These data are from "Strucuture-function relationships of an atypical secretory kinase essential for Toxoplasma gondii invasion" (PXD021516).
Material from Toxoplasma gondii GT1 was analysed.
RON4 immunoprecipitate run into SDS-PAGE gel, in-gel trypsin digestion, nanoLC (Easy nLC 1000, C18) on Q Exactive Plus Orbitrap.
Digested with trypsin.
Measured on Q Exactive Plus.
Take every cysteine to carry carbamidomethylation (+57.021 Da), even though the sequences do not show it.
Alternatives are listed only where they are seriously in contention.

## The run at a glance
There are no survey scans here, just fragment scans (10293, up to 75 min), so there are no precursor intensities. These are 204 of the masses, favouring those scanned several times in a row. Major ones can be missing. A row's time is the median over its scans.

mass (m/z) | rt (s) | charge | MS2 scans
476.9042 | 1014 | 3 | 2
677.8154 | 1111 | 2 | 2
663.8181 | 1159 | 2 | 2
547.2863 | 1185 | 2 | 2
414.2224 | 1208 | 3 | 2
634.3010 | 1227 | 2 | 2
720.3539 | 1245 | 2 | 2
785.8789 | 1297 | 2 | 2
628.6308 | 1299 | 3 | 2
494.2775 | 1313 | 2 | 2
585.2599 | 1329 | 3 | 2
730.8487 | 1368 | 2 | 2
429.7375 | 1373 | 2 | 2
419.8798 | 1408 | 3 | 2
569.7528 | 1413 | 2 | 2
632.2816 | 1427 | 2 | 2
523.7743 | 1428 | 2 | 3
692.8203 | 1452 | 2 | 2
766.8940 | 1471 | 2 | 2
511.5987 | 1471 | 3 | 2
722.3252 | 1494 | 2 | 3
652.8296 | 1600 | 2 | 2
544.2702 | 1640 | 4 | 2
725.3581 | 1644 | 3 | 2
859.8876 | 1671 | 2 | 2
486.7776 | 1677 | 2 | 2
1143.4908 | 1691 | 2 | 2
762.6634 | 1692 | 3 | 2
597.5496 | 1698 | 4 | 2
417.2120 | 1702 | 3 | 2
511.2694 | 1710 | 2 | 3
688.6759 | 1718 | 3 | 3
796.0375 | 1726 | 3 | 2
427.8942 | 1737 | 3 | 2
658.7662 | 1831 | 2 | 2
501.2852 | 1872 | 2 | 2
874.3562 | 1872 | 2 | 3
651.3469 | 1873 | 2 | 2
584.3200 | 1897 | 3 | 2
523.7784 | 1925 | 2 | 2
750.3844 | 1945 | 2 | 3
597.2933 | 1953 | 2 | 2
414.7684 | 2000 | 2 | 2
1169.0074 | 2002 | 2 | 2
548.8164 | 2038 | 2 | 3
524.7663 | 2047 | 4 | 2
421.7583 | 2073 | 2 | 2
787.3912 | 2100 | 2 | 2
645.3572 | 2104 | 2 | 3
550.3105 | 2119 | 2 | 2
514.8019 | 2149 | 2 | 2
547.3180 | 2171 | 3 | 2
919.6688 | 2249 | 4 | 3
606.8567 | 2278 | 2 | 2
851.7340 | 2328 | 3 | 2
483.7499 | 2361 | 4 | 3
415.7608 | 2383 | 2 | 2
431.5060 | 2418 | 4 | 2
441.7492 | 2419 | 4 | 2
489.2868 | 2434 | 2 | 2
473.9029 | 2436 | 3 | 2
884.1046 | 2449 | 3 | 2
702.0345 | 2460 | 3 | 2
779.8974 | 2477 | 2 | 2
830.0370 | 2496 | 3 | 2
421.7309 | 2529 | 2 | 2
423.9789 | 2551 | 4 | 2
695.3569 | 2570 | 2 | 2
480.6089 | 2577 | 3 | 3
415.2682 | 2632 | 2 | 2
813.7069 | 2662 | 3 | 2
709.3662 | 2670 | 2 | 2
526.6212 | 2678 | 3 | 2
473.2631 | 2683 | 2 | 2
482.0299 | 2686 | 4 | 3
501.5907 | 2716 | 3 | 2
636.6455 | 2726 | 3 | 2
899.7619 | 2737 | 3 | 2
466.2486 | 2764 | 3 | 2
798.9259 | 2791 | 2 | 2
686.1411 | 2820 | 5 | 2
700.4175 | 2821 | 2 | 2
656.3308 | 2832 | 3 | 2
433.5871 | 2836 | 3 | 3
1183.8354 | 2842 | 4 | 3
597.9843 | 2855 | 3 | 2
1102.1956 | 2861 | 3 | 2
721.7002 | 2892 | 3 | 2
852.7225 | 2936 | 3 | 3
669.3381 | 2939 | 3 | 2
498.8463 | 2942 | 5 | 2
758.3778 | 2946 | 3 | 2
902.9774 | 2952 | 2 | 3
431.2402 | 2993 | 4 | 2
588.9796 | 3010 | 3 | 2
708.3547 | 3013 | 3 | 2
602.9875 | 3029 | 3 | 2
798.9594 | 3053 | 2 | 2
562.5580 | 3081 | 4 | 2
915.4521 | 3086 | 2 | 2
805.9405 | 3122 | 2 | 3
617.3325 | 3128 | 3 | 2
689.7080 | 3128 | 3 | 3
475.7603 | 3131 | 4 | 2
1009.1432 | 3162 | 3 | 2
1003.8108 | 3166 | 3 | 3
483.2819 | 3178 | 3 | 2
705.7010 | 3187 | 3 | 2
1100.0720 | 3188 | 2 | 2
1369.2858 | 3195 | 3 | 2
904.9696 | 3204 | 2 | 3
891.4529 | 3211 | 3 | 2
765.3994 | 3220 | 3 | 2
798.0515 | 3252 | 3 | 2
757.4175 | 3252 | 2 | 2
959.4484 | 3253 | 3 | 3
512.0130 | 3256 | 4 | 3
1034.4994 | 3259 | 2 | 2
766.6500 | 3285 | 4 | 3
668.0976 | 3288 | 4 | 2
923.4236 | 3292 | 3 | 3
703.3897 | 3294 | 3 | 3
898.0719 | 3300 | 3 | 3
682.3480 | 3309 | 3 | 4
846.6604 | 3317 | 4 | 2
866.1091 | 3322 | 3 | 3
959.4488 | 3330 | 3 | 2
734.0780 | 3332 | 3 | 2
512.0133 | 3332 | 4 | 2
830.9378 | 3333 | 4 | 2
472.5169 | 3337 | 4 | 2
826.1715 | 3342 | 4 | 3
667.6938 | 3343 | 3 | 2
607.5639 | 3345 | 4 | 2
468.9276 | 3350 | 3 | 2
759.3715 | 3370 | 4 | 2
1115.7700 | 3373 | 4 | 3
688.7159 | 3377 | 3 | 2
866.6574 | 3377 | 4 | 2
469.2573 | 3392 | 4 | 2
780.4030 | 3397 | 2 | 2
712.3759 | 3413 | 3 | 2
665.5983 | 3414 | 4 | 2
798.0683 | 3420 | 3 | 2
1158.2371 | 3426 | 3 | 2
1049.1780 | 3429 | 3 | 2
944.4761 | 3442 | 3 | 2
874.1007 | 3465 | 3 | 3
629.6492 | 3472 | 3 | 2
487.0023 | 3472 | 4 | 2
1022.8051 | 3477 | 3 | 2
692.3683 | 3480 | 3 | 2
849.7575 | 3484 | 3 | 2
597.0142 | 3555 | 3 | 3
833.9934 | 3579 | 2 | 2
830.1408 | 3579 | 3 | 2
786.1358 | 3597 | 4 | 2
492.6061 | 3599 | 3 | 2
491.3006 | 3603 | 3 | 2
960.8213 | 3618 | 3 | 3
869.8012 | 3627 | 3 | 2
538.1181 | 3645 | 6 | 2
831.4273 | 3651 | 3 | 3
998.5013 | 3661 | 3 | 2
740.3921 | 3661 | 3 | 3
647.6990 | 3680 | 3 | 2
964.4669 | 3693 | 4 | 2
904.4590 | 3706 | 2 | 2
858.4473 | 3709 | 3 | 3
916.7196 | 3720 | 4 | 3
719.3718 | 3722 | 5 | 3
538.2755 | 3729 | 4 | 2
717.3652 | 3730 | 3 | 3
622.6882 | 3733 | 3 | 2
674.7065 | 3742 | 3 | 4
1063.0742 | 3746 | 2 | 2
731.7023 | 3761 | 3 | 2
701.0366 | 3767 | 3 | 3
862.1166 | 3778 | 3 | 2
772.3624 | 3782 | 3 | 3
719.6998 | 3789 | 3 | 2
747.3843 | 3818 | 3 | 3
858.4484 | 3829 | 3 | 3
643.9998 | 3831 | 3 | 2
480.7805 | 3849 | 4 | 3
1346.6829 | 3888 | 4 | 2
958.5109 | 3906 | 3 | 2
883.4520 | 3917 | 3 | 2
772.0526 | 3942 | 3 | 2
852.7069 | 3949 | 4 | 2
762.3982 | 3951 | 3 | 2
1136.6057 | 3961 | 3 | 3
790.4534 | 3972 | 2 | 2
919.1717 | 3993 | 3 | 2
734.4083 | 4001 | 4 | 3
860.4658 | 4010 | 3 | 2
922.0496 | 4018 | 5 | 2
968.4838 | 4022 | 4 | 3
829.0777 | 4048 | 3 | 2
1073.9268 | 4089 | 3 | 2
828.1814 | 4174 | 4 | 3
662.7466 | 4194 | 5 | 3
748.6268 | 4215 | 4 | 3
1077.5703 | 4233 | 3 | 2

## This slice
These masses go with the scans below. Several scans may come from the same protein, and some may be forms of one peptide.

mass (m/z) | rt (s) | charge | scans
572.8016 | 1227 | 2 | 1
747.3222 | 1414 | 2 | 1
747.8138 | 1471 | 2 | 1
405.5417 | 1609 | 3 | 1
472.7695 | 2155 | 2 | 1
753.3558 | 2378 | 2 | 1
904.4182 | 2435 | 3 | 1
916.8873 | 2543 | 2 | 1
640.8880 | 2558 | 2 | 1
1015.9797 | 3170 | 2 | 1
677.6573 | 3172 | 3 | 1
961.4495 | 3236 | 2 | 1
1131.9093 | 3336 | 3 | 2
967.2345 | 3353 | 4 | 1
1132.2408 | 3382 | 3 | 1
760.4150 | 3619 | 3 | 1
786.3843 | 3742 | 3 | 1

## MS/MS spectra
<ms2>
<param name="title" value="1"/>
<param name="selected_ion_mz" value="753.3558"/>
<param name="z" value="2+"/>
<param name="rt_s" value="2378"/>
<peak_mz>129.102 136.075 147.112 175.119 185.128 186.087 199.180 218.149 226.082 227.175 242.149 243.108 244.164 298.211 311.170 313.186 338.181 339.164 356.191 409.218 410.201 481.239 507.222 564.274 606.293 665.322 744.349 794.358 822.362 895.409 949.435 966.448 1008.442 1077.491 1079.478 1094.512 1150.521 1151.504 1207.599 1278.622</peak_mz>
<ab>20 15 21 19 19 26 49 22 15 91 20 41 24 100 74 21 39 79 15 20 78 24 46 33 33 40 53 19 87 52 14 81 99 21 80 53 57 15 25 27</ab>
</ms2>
Candidate peptides:
1. QGGLAAWSEVCEAK (99%)
Source protein: phosphoserine transaminase (TGGT1_218780, S7V1C2)
Labelled peaks:
129.102  y(1)-H2O+
147.112  y(1)+
185.128  int LA
186.087  b(2)+
218.149  y(2)+
226.082  b(3)-NH3+
242.149  int GLA
243.108  b(3)+
313.186  int GLAA
338.181  b(4)-H2O+
339.164  b(4)-NH3+
356.191  b(4)+
409.218  b(5)-H2O+
410.201  b(5)-NH3+
481.239  b(6)-NH3+
507.222  y(4)+
606.293  y(5)+
744.349  p-H2O++
822.362  y(7)+
1008.442  y(8)+
1079.478  y(9)+
1150.521  y(10)+
Likely also present: LLALQATETPEYR [z=2] - y(1)+ 175.119, b(2)+ 227.175, b(3)+ 298.211, y(4)+ 564.274, y(5)+ 665.322, y(7)+ 895.409, y(8)+ 966.448, y(9)+ 1094.512, y(10)+ 1207.599, y(11)+ 1278.622

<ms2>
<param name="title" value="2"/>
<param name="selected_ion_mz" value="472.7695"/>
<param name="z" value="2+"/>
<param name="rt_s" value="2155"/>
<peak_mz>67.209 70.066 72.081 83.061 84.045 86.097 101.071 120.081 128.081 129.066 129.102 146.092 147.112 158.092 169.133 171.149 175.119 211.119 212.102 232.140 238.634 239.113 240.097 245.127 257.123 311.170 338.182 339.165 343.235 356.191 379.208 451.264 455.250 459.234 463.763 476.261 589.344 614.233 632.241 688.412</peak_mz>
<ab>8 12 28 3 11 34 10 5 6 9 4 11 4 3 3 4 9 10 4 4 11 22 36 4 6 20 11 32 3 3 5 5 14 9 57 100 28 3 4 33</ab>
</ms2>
Candidate peptides:
1. QQVLPFGR (99%)
Source protein: phosphoserine transaminase (TGGT1_218780, S7V1C2)
Labelled peaks:
70.066  immonium P
72.081  immonium V
84.045  immonium Q-NH3
86.097  immonium L/I
101.071  a(1)+
120.081  immonium F
158.092  y(1)-NH3+
175.119  y(1)+
232.140  y(2)+
238.634  y(4)++
239.113  b(2)-H2O+
240.097  b(2)-NH3+
245.127  int PF
257.123  b(2)+
338.182  b(3)-H2O+
339.165  b(3)-NH3+
356.191  b(3)+
379.208  y(3)+
451.264  b(4)-H2O+
459.234  y(4)-NH3+
463.763  p-H2O++
476.261  y(4)+
589.344  y(5)+
688.412  y(6)+

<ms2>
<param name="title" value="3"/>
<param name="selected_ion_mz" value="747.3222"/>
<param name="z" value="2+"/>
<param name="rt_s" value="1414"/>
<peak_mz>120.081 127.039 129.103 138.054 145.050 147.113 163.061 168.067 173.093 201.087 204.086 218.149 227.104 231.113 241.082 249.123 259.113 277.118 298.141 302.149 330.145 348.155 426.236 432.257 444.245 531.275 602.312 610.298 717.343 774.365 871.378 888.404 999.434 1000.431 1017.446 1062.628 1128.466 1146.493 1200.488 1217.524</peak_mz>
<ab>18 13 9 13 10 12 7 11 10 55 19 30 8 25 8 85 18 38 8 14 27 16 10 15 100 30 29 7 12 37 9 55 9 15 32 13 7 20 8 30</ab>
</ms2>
Candidate peptides:
1. EFAEENGDASPEAK (99%)
Source protein: phosphoserine transaminase (TGGT1_218780, S7V1C2)
Labelled peaks:
120.081  immonium F
129.103  y(1)-H2O+
147.113  y(1)+
173.093  int AE-CO
201.087  int AE
218.149  y(2)+
227.104  int PE
249.123  a(2)+
277.118  b(2)+
298.141  int PEA
330.145  b(3)-H2O+
348.155  b(3)+
426.236  y(4)-H2O+
444.245  y(4)+
531.275  y(5)+
602.312  y(6)+
717.343  y(7)+
774.365  y(8)+
871.378  y(9)-NH3+
888.404  y(9)+
999.434  y(10)-H2O+
1000.431  y(10)-NH3+
1017.446  y(10)+
1128.466  y(11)-H2O+
1146.493  y(11)+
1200.488  y(12)-NH3+
1217.524  y(12)+

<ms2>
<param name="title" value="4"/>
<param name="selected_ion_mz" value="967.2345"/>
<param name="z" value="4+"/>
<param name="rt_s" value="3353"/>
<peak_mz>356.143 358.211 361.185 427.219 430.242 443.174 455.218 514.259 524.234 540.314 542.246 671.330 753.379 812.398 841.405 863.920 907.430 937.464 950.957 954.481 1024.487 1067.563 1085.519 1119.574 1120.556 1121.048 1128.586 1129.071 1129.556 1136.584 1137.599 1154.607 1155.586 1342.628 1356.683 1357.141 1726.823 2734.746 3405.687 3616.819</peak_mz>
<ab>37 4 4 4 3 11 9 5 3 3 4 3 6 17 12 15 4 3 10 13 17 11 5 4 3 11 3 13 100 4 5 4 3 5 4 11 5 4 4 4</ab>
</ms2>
Candidate peptides:
1. TPNLSEAQLLSPEEVPLFSSPSSLGSLSAN[Deamidated]GHKEGER (80%)
2. another sequence or form (20%)
Source protein: phosphoserine transaminase (TGGT1_218780, S7V1C2), if the peptide is right
Labelled peaks:
356.143  int PEE
358.211  int PLF
361.185  y(3)+
427.219  int LSPE
443.174  int SPEE
455.218  y(8)-H2O++
753.379  y(22)+++
812.398  y(7)+
841.405  b(8)+
863.920  y(17)++
907.430  y(18)++
937.464  b(9)-NH3+
950.957  y(19)++
954.481  b(9)+
1024.487  y(20)++
1067.563  b(10)+
1085.519  y(10)+
1120.556  y(22)-H2O++
1121.048  y(22)-NH3++
1129.556  y(22)++
1136.584  b(11)-H2O+
1137.599  b(11)-NH3+
1154.607  b(11)+
1342.628  y(13)+
1356.683  y(26)++
1726.823  y(17)+

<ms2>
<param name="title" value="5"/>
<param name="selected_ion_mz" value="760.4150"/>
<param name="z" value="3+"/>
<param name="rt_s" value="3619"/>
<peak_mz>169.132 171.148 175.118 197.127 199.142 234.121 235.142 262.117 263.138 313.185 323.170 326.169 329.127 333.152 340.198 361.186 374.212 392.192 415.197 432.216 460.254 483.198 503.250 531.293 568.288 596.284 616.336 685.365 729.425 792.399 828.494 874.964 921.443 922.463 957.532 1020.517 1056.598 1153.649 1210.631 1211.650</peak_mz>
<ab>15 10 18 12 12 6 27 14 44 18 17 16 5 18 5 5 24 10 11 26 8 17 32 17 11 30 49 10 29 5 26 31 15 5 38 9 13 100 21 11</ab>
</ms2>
Candidate peptides:
1. VVNFAPGPACLPVEVLLEAQR (99%)
Source protein: phosphoserine transaminase (TGGT1_218780, S7V1C2)
Labelled peaks:
169.132  int PV-CO
171.148  a(2)+
175.118  y(1)+
197.127  int PV
199.142  b(2)+
234.121  int NF-CO
262.117  int NF
313.185  b(3)+
323.170  int APGP
326.169  int PVE
329.127  int PAC
333.152  int NFA
361.186  int VNF
374.212  y(3)+
460.254  b(4)+
483.198  int PGPAC
503.250  y(4)+
531.293  b(5)+
596.284  int PGPACL
616.336  y(5)+
685.365  b(7)+
729.425  y(6)+
828.494  y(7)+
874.964  y(16)++
957.532  y(8)+
1056.598  y(9)+
1153.649  y(10)+

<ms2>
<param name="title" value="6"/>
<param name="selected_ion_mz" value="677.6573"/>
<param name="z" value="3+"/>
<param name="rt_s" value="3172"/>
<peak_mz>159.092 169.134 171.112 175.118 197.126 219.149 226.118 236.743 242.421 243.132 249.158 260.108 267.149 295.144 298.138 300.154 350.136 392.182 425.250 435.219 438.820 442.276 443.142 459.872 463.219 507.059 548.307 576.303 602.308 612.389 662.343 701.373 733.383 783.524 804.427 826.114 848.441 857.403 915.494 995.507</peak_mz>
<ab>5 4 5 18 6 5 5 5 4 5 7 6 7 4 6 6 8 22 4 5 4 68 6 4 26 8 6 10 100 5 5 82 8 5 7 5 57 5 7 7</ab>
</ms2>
Candidate peptides:
1. IYDAIEESDFFVCPVAR (99%)
Source protein: phosphoserine transaminase (TGGT1_218780, S7V1C2)
Labelled peaks:
169.134  int PV-CO
171.112  int VA
175.118  y(1)+
197.126  int PV
243.132  int IE
249.158  a(2)+
260.108  int VC
267.149  int FF-CO
295.144  int FF
300.154  int DAI
350.136  int YDA
392.182  b(3)+
425.250  y(4)-NH3+
442.276  y(4)+
463.219  b(4)+
548.307  a(5)+
576.303  b(5)+
602.308  y(5)+
701.373  y(6)+
848.441  y(7)+
995.507  y(8)+

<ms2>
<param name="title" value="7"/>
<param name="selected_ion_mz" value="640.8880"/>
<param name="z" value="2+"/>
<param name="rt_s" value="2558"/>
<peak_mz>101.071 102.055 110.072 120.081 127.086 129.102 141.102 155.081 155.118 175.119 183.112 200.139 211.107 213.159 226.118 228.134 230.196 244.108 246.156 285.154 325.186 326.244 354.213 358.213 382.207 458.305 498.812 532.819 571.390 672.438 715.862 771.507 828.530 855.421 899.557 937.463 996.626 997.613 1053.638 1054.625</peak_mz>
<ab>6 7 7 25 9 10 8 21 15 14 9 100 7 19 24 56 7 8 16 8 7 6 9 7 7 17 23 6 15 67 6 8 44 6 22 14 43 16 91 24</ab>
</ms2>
Candidate peptides:
1. NIGPAGVTIVIAR (99%)
Source protein: phosphoserine transaminase (TGGT1_218780, S7V1C2)
Labelled peaks:
127.086  int GP-CO
155.081  int GP
175.119  y(1)+
200.139  a(2)+
211.107  b(2)-NH3+
213.159  int IV
226.118  int GPA
228.134  b(2)+
246.156  y(2)+
285.154  b(3)+
325.186  int PAGV
326.244  int IVI
354.213  a(4)+
382.207  b(4)+
458.305  y(4)+
498.812  y(10)++
571.390  y(5)+
672.438  y(6)+
771.507  y(7)+
828.530  y(8)+
899.557  y(9)+
996.626  y(10)+
1053.638  y(11)+

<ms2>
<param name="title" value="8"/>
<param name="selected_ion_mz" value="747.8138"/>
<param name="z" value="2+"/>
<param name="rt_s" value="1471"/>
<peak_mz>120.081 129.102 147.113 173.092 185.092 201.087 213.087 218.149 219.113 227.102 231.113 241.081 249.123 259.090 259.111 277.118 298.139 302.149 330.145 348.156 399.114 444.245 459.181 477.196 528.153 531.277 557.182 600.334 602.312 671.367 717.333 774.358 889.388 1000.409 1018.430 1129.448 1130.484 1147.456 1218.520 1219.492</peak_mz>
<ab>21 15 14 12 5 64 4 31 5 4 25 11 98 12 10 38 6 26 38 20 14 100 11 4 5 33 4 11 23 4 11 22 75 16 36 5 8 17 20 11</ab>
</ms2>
Against scan 3, the neutral mass is about 0.98 Da heavier. Recurring here: that scan's b(3)+, y(1)+, y(2)+, y(4)+, y(5)+, y(6)+, y(7)+ and y(8)+. Shifted by that mass: that scan's y(9)+ to 889.388, y(10)+ to 1018.430, y(12)+ to 1218.520.
Candidate peptides:
1. EFAEEN[Deamidated]GDASPEAK (99%)
Source protein: phosphoserine transaminase (TGGT1_218780, S7V1C2)
Labelled peaks:
120.081  immonium F
129.102  y(1)-H2O+
147.113  y(1)+
173.092  int AE-CO
185.092  int SP
201.087  int AE
218.149  y(2)+
219.113  int FA
227.102  int PE
241.081  int EE-H2O
249.123  a(2)+
259.090  int EE
277.118  b(2)+
298.139  int PEA
330.145  b(3)-H2O+
348.156  b(3)+
444.245  y(4)+
459.181  b(4)-H2O+
477.196  b(4)+
531.277  y(5)+
602.312  y(6)+
717.333  y(7)+
774.358  y(8)+
889.388  y(9)+
1000.409  y(10)-H2O+
1018.430  y(10)+
1218.520  y(12)+

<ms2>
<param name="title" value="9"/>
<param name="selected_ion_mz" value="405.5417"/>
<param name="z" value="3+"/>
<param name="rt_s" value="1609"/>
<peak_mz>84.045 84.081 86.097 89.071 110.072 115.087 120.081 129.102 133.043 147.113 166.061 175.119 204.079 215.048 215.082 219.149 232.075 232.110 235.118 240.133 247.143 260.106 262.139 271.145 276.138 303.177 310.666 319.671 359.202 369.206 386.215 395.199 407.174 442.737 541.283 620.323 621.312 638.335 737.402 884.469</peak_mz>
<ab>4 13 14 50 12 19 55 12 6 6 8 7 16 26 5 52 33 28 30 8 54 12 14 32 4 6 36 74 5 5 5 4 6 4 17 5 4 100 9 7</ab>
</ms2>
Candidate peptides:
1. ACVFVPHTAGR (99%)
Source protein: Ribosomal protein RPS5 (TGGT1_242330, A0A125YNF8)
Labelled peaks:
110.072  immonium H
120.081  immonium F
133.043  immonium C(cam)
175.119  y(1)+
204.079  a(2)+
219.149  int VF-CO
232.075  b(2)+
232.110  int CV-CO
235.118  int PH
247.143  int VF
260.106  int CV
262.139  y(5)-H2O++
271.145  y(5)++
303.177  y(3)+
310.666  y(6)-H2O++
319.671  y(6)++
369.206  y(7)++
386.215  y(4)-H2O+
407.174  int CVF
442.737  y(8)++
541.283  y(5)+
620.323  y(6)-H2O+
621.312  y(6)-NH3+
638.335  y(6)+
737.402  y(7)+
884.469  y(8)+

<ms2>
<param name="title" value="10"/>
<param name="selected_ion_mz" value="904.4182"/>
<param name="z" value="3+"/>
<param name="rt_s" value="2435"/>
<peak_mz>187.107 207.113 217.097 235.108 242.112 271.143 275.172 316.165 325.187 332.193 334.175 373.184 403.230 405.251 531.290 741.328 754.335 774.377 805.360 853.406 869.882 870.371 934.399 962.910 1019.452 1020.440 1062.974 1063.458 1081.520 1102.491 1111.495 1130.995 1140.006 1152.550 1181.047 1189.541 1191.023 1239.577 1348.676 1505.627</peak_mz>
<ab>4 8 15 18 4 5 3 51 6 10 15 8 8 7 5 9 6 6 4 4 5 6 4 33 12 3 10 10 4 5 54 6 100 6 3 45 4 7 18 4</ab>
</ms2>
Candidate peptides:
1. FSVVGPSLGEEYEREEEGGEQAGGAK (99%)
Source protein: phosphoserine transaminase (TGGT1_218780, S7V1C2)
Labelled peaks:
187.107  int SV
207.113  a(2)+
217.097  b(2)-H2O+
235.108  b(2)+
242.112  int GPS
275.172  y(3)+
316.165  b(3)-H2O+
332.193  y(4)+
334.175  b(3)+
403.230  y(5)+
531.290  y(6)+
774.377  y(9)+
805.360  y(15)++
869.882  y(16)++
934.399  y(17)++
962.910  y(18)++
1019.452  y(19)++
1062.974  y(20)++
1102.491  y(21)-H2O++
1111.495  y(21)++
1130.995  y(22)-H2O++
1140.006  y(22)++
1189.541  y(23)++

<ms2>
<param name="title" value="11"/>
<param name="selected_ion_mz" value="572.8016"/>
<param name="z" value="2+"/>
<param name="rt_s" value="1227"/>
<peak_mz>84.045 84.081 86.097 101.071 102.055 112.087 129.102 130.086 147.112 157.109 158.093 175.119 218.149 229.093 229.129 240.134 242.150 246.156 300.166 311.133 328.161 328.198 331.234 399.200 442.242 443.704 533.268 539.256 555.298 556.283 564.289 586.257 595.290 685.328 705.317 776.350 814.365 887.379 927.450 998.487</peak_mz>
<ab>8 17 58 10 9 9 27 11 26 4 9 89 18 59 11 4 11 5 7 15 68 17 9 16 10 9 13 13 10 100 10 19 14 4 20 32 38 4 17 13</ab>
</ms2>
Candidate peptides:
1. NRAEDVELAK (99%)
Source protein: phosphoserine transaminase (TGGT1_218780, S7V1C2)
Labelled peaks:
84.045  immonium E-H2O
84.081  immonium K-NH3
86.097  immonium L/I
102.055  immonium E
112.087  immonium R-NH3
129.102  y(1)-H2O+
130.086  y(1)-NH3+
147.112  y(1)+
218.149  y(2)+
331.234  y(3)+
564.289  p-NH3++
586.257  b(5)+
685.328  b(6)+
814.365  b(7)+
927.450  b(8)+
998.487  b(9)+

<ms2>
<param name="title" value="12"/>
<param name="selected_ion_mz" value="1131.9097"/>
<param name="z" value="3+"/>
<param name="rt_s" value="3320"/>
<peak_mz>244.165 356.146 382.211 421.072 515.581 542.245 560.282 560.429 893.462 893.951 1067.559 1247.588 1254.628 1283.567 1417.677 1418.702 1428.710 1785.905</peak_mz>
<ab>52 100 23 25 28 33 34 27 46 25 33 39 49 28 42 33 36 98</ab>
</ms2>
Candidate peptides:
1. TPNLSEAQLLSPEEVPLFSSPSSLGSLSANGHK (60%)
2. another sequence or form (40%)
Source protein: phosphoserine transaminase (TGGT1_218780, S7V1C2), if the peptide is right
Labelled peaks:
356.146  int PEE
893.462  y(18)++
1067.559  b(10)+
1254.628  y(13)+
1428.710  y(15)+
1785.905  y(18)+

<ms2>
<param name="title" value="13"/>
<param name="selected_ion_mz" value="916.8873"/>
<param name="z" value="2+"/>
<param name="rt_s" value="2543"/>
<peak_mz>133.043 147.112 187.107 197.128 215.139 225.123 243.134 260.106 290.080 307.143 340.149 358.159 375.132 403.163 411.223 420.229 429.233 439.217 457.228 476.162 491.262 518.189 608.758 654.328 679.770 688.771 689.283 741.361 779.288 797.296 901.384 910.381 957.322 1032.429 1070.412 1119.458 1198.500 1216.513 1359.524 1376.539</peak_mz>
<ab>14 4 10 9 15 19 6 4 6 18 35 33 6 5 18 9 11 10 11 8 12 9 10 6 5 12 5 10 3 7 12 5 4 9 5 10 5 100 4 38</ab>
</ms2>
Candidate peptides:
1. ELDVCPSMCSYALCK (99%)
Source protein: phosphoserine transaminase (TGGT1_218780, S7V1C2)
Labelled peaks:
133.043  immonium C(cam)
147.112  y(1)+
215.139  a(2)+
225.123  b(2)-H2O+
243.134  b(2)+
260.106  int VC
307.143  y(2)+
340.149  b(3)-H2O+
358.159  b(3)+
375.132  int DVC
420.229  y(3)+
429.233  a(4)+
439.217  b(4)-H2O+
457.228  b(4)+
476.162  int CPSM
491.262  y(4)+
608.758  y(10)++
654.328  y(5)+
679.770  y(11)-H2O++
688.771  y(11)++
741.361  y(6)+
901.384  y(7)+
1032.429  y(8)+
1119.458  y(9)+
1198.500  y(10)-H2O+
1216.513  y(10)+
1359.524  y(11)-NH3+
1376.539  y(11)+

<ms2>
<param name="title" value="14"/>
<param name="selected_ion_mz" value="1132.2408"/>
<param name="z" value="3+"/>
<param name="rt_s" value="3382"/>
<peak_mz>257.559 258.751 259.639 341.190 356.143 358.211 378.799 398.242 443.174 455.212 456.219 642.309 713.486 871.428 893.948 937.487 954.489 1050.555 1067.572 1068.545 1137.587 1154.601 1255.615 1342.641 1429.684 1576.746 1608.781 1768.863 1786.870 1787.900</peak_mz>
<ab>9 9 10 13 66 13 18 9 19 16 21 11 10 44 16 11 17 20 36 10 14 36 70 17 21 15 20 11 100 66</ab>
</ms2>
Candidate peptides:
1. TPNLSEAQLLSPEEVPLFSSPSSLGSLSAN[Deamidated]GHK (90%)
Source protein: phosphoserine transaminase (TGGT1_218780, S7V1C2)
Labelled peaks:
341.190  y(3)+
356.143  int PEE
358.211  int PLF
443.174  int SPEE
455.212  int PEEV
456.219  y(4)+
642.309  b(6)+
871.428  y(9)+
893.948  y(18)++
954.489  b(9)+
1050.555  b(10)-NH3+
1067.572  b(10)+
1137.587  b(11)-NH3+
1154.601  b(11)+
1255.615  y(13)+
1342.641  y(14)+
1429.684  y(15)+
1576.746  y(16)+
1608.781  b(15)+
1768.863  y(18)-H2O+
1786.870  y(18)+

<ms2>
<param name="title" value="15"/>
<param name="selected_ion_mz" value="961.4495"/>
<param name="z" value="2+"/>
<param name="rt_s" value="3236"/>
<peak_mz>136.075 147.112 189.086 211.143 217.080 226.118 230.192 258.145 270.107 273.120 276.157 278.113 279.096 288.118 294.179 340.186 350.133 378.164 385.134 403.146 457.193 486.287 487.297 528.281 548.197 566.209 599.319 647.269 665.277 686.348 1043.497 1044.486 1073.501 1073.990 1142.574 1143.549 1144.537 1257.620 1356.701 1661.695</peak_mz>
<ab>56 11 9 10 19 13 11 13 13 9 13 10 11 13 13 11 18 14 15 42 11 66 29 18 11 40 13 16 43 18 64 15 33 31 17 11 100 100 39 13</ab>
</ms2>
Candidate peptides:
1. DTADYVITGNWSAYAFK (99%)
Source protein: phosphoserine transaminase (TGGT1_218780, S7V1C2)
Labelled peaks:
136.075  immonium Y
147.112  y(1)+
189.086  a(2)+
217.080  b(2)+
270.107  b(3)-H2O+
273.120  int TGN
279.096  int DY
288.118  b(3)+
294.179  y(2)+
350.133  int ADY
378.164  int DYV
385.134  b(4)-H2O+
403.146  b(4)+
528.281  y(4)+
548.197  b(5)-H2O+
566.209  b(5)+
599.319  y(5)+
647.269  b(6)-H2O+
665.277  b(6)+
686.348  y(6)+
1043.497  y(9)+
1144.537  y(10)+
1257.620  y(11)+
1356.701  y(12)+

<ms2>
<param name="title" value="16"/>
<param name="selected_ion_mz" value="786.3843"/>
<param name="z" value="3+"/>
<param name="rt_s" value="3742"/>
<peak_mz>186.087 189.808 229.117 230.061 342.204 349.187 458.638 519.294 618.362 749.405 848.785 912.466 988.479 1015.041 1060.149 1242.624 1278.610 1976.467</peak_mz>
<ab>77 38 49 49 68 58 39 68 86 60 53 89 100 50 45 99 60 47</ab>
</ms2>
Candidate peptides:
1. NADSALNTPPVFSMYMVGLMAK (90%)
Source protein: phosphoserine transaminase (TGGT1_218780, S7V1C2)
Labelled peaks:
186.087  b(2)+
349.187  y(3)+
519.294  y(5)+
618.362  y(6)+
749.405  y(7)+
912.466  y(8)+

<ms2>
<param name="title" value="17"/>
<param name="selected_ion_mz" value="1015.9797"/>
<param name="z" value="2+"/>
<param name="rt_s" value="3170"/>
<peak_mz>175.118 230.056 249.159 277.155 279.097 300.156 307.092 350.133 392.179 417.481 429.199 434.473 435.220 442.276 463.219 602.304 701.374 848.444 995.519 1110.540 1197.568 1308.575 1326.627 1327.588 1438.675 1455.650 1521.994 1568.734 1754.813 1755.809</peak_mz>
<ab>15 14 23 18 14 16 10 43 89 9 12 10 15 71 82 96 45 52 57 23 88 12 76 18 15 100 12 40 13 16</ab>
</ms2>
Same neutral mass as scan 6, at another charge and at about the same time. The peaks in common include that scan's b(3)+, b(4)+, y(1)+, y(4)+, y(5)+, y(6)+, y(7)+ and y(8)+.
Candidate peptides:
1. IYDAIEESDFFVCPVAR (99%)
Source protein: phosphoserine transaminase (TGGT1_218780, S7V1C2)
Labelled peaks:
175.118  y(1)+
249.159  a(2)+
277.155  b(2)+
279.097  int YD
300.156  int DAI
350.133  int YDA
392.179  b(3)+
429.199  int DAIE
435.220  a(4)+
442.276  y(4)+
463.219  b(4)+
602.304  y(5)+
701.374  y(6)+
848.444  y(7)+
995.519  y(8)+
1110.540  y(9)+
1197.568  y(10)+
1326.627  y(11)+
1455.650  y(12)+
1568.734  y(13)+
1754.813  y(15)+
1755.809  y(15)+ isotope

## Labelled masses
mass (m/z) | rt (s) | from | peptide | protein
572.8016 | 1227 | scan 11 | NRAEDVELAK | phosphoserine transaminase (S7V1C2)
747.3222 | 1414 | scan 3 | EFAEENGDASPEAK | phosphoserine transaminase (S7V1C2)
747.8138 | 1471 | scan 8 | EFAEEN[Deamidated]GDASPEAK | phosphoserine transaminase (S7V1C2)
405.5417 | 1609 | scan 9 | ACVFVPHTAGR | Ribosomal protein RPS5 (A0A125YNF8)
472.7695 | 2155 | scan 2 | QQVLPFGR | phosphoserine transaminase (S7V1C2)
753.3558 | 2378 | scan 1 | QGGLAAWSEVCEAK | phosphoserine transaminase (S7V1C2)
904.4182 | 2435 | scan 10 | FSVVGPSLGEEYEREEEGGEQAGGAK | phosphoserine transaminase (S7V1C2)
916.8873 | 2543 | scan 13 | ELDVCPSMCSYALCK | phosphoserine transaminase (S7V1C2)
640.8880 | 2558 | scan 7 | NIGPAGVTIVIAR | phosphoserine transaminase (S7V1C2)
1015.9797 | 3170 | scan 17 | IYDAIEESDFFVCPVAR | phosphoserine transaminase (S7V1C2)
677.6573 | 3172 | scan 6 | IYDAIEESDFFVCPVAR | phosphoserine transaminase (S7V1C2)
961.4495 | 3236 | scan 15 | DTADYVITGNWSAYAFK | phosphoserine transaminase (S7V1C2)
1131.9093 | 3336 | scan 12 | TPNLSEAQLLSPEEVPLFSSPSSLGSLSANGHK (uncertain) | phosphoserine transaminase (S7V1C2), if the peptide is right
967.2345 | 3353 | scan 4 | TPNLSEAQLLSPEEVPLFSSPSSLGSLSAN[Deamidated]GHKEGER (uncertain) | phosphoserine transaminase (S7V1C2), if the peptide is right
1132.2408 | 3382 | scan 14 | TPNLSEAQLLSPEEVPLFSSPSSLGSLSAN[Deamidated]GHK | phosphoserine transaminase (S7V1C2)
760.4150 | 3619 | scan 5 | VVNFAPGPACLPVEVLLEAQR | phosphoserine transaminase (S7V1C2)
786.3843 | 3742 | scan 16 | NADSALNTPPVFSMYMVGLMAK | phosphoserine transaminase (S7V1C2)

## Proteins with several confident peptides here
- Scans 1, 2, 3, 5, 6, 7, 8, 10, 11, 13, 14, 15, 16 and 17: 12 peptides of phosphoserine transaminase (TGGT1_218780, S7V1C2). These scans cover residues 15-43, 112-128, 181-213, 263-275, 282-318, 323-336, 340-356, 366-391, 395-404 and 449-462 of its 481 residues. Scans 4 and 12 may belong here too.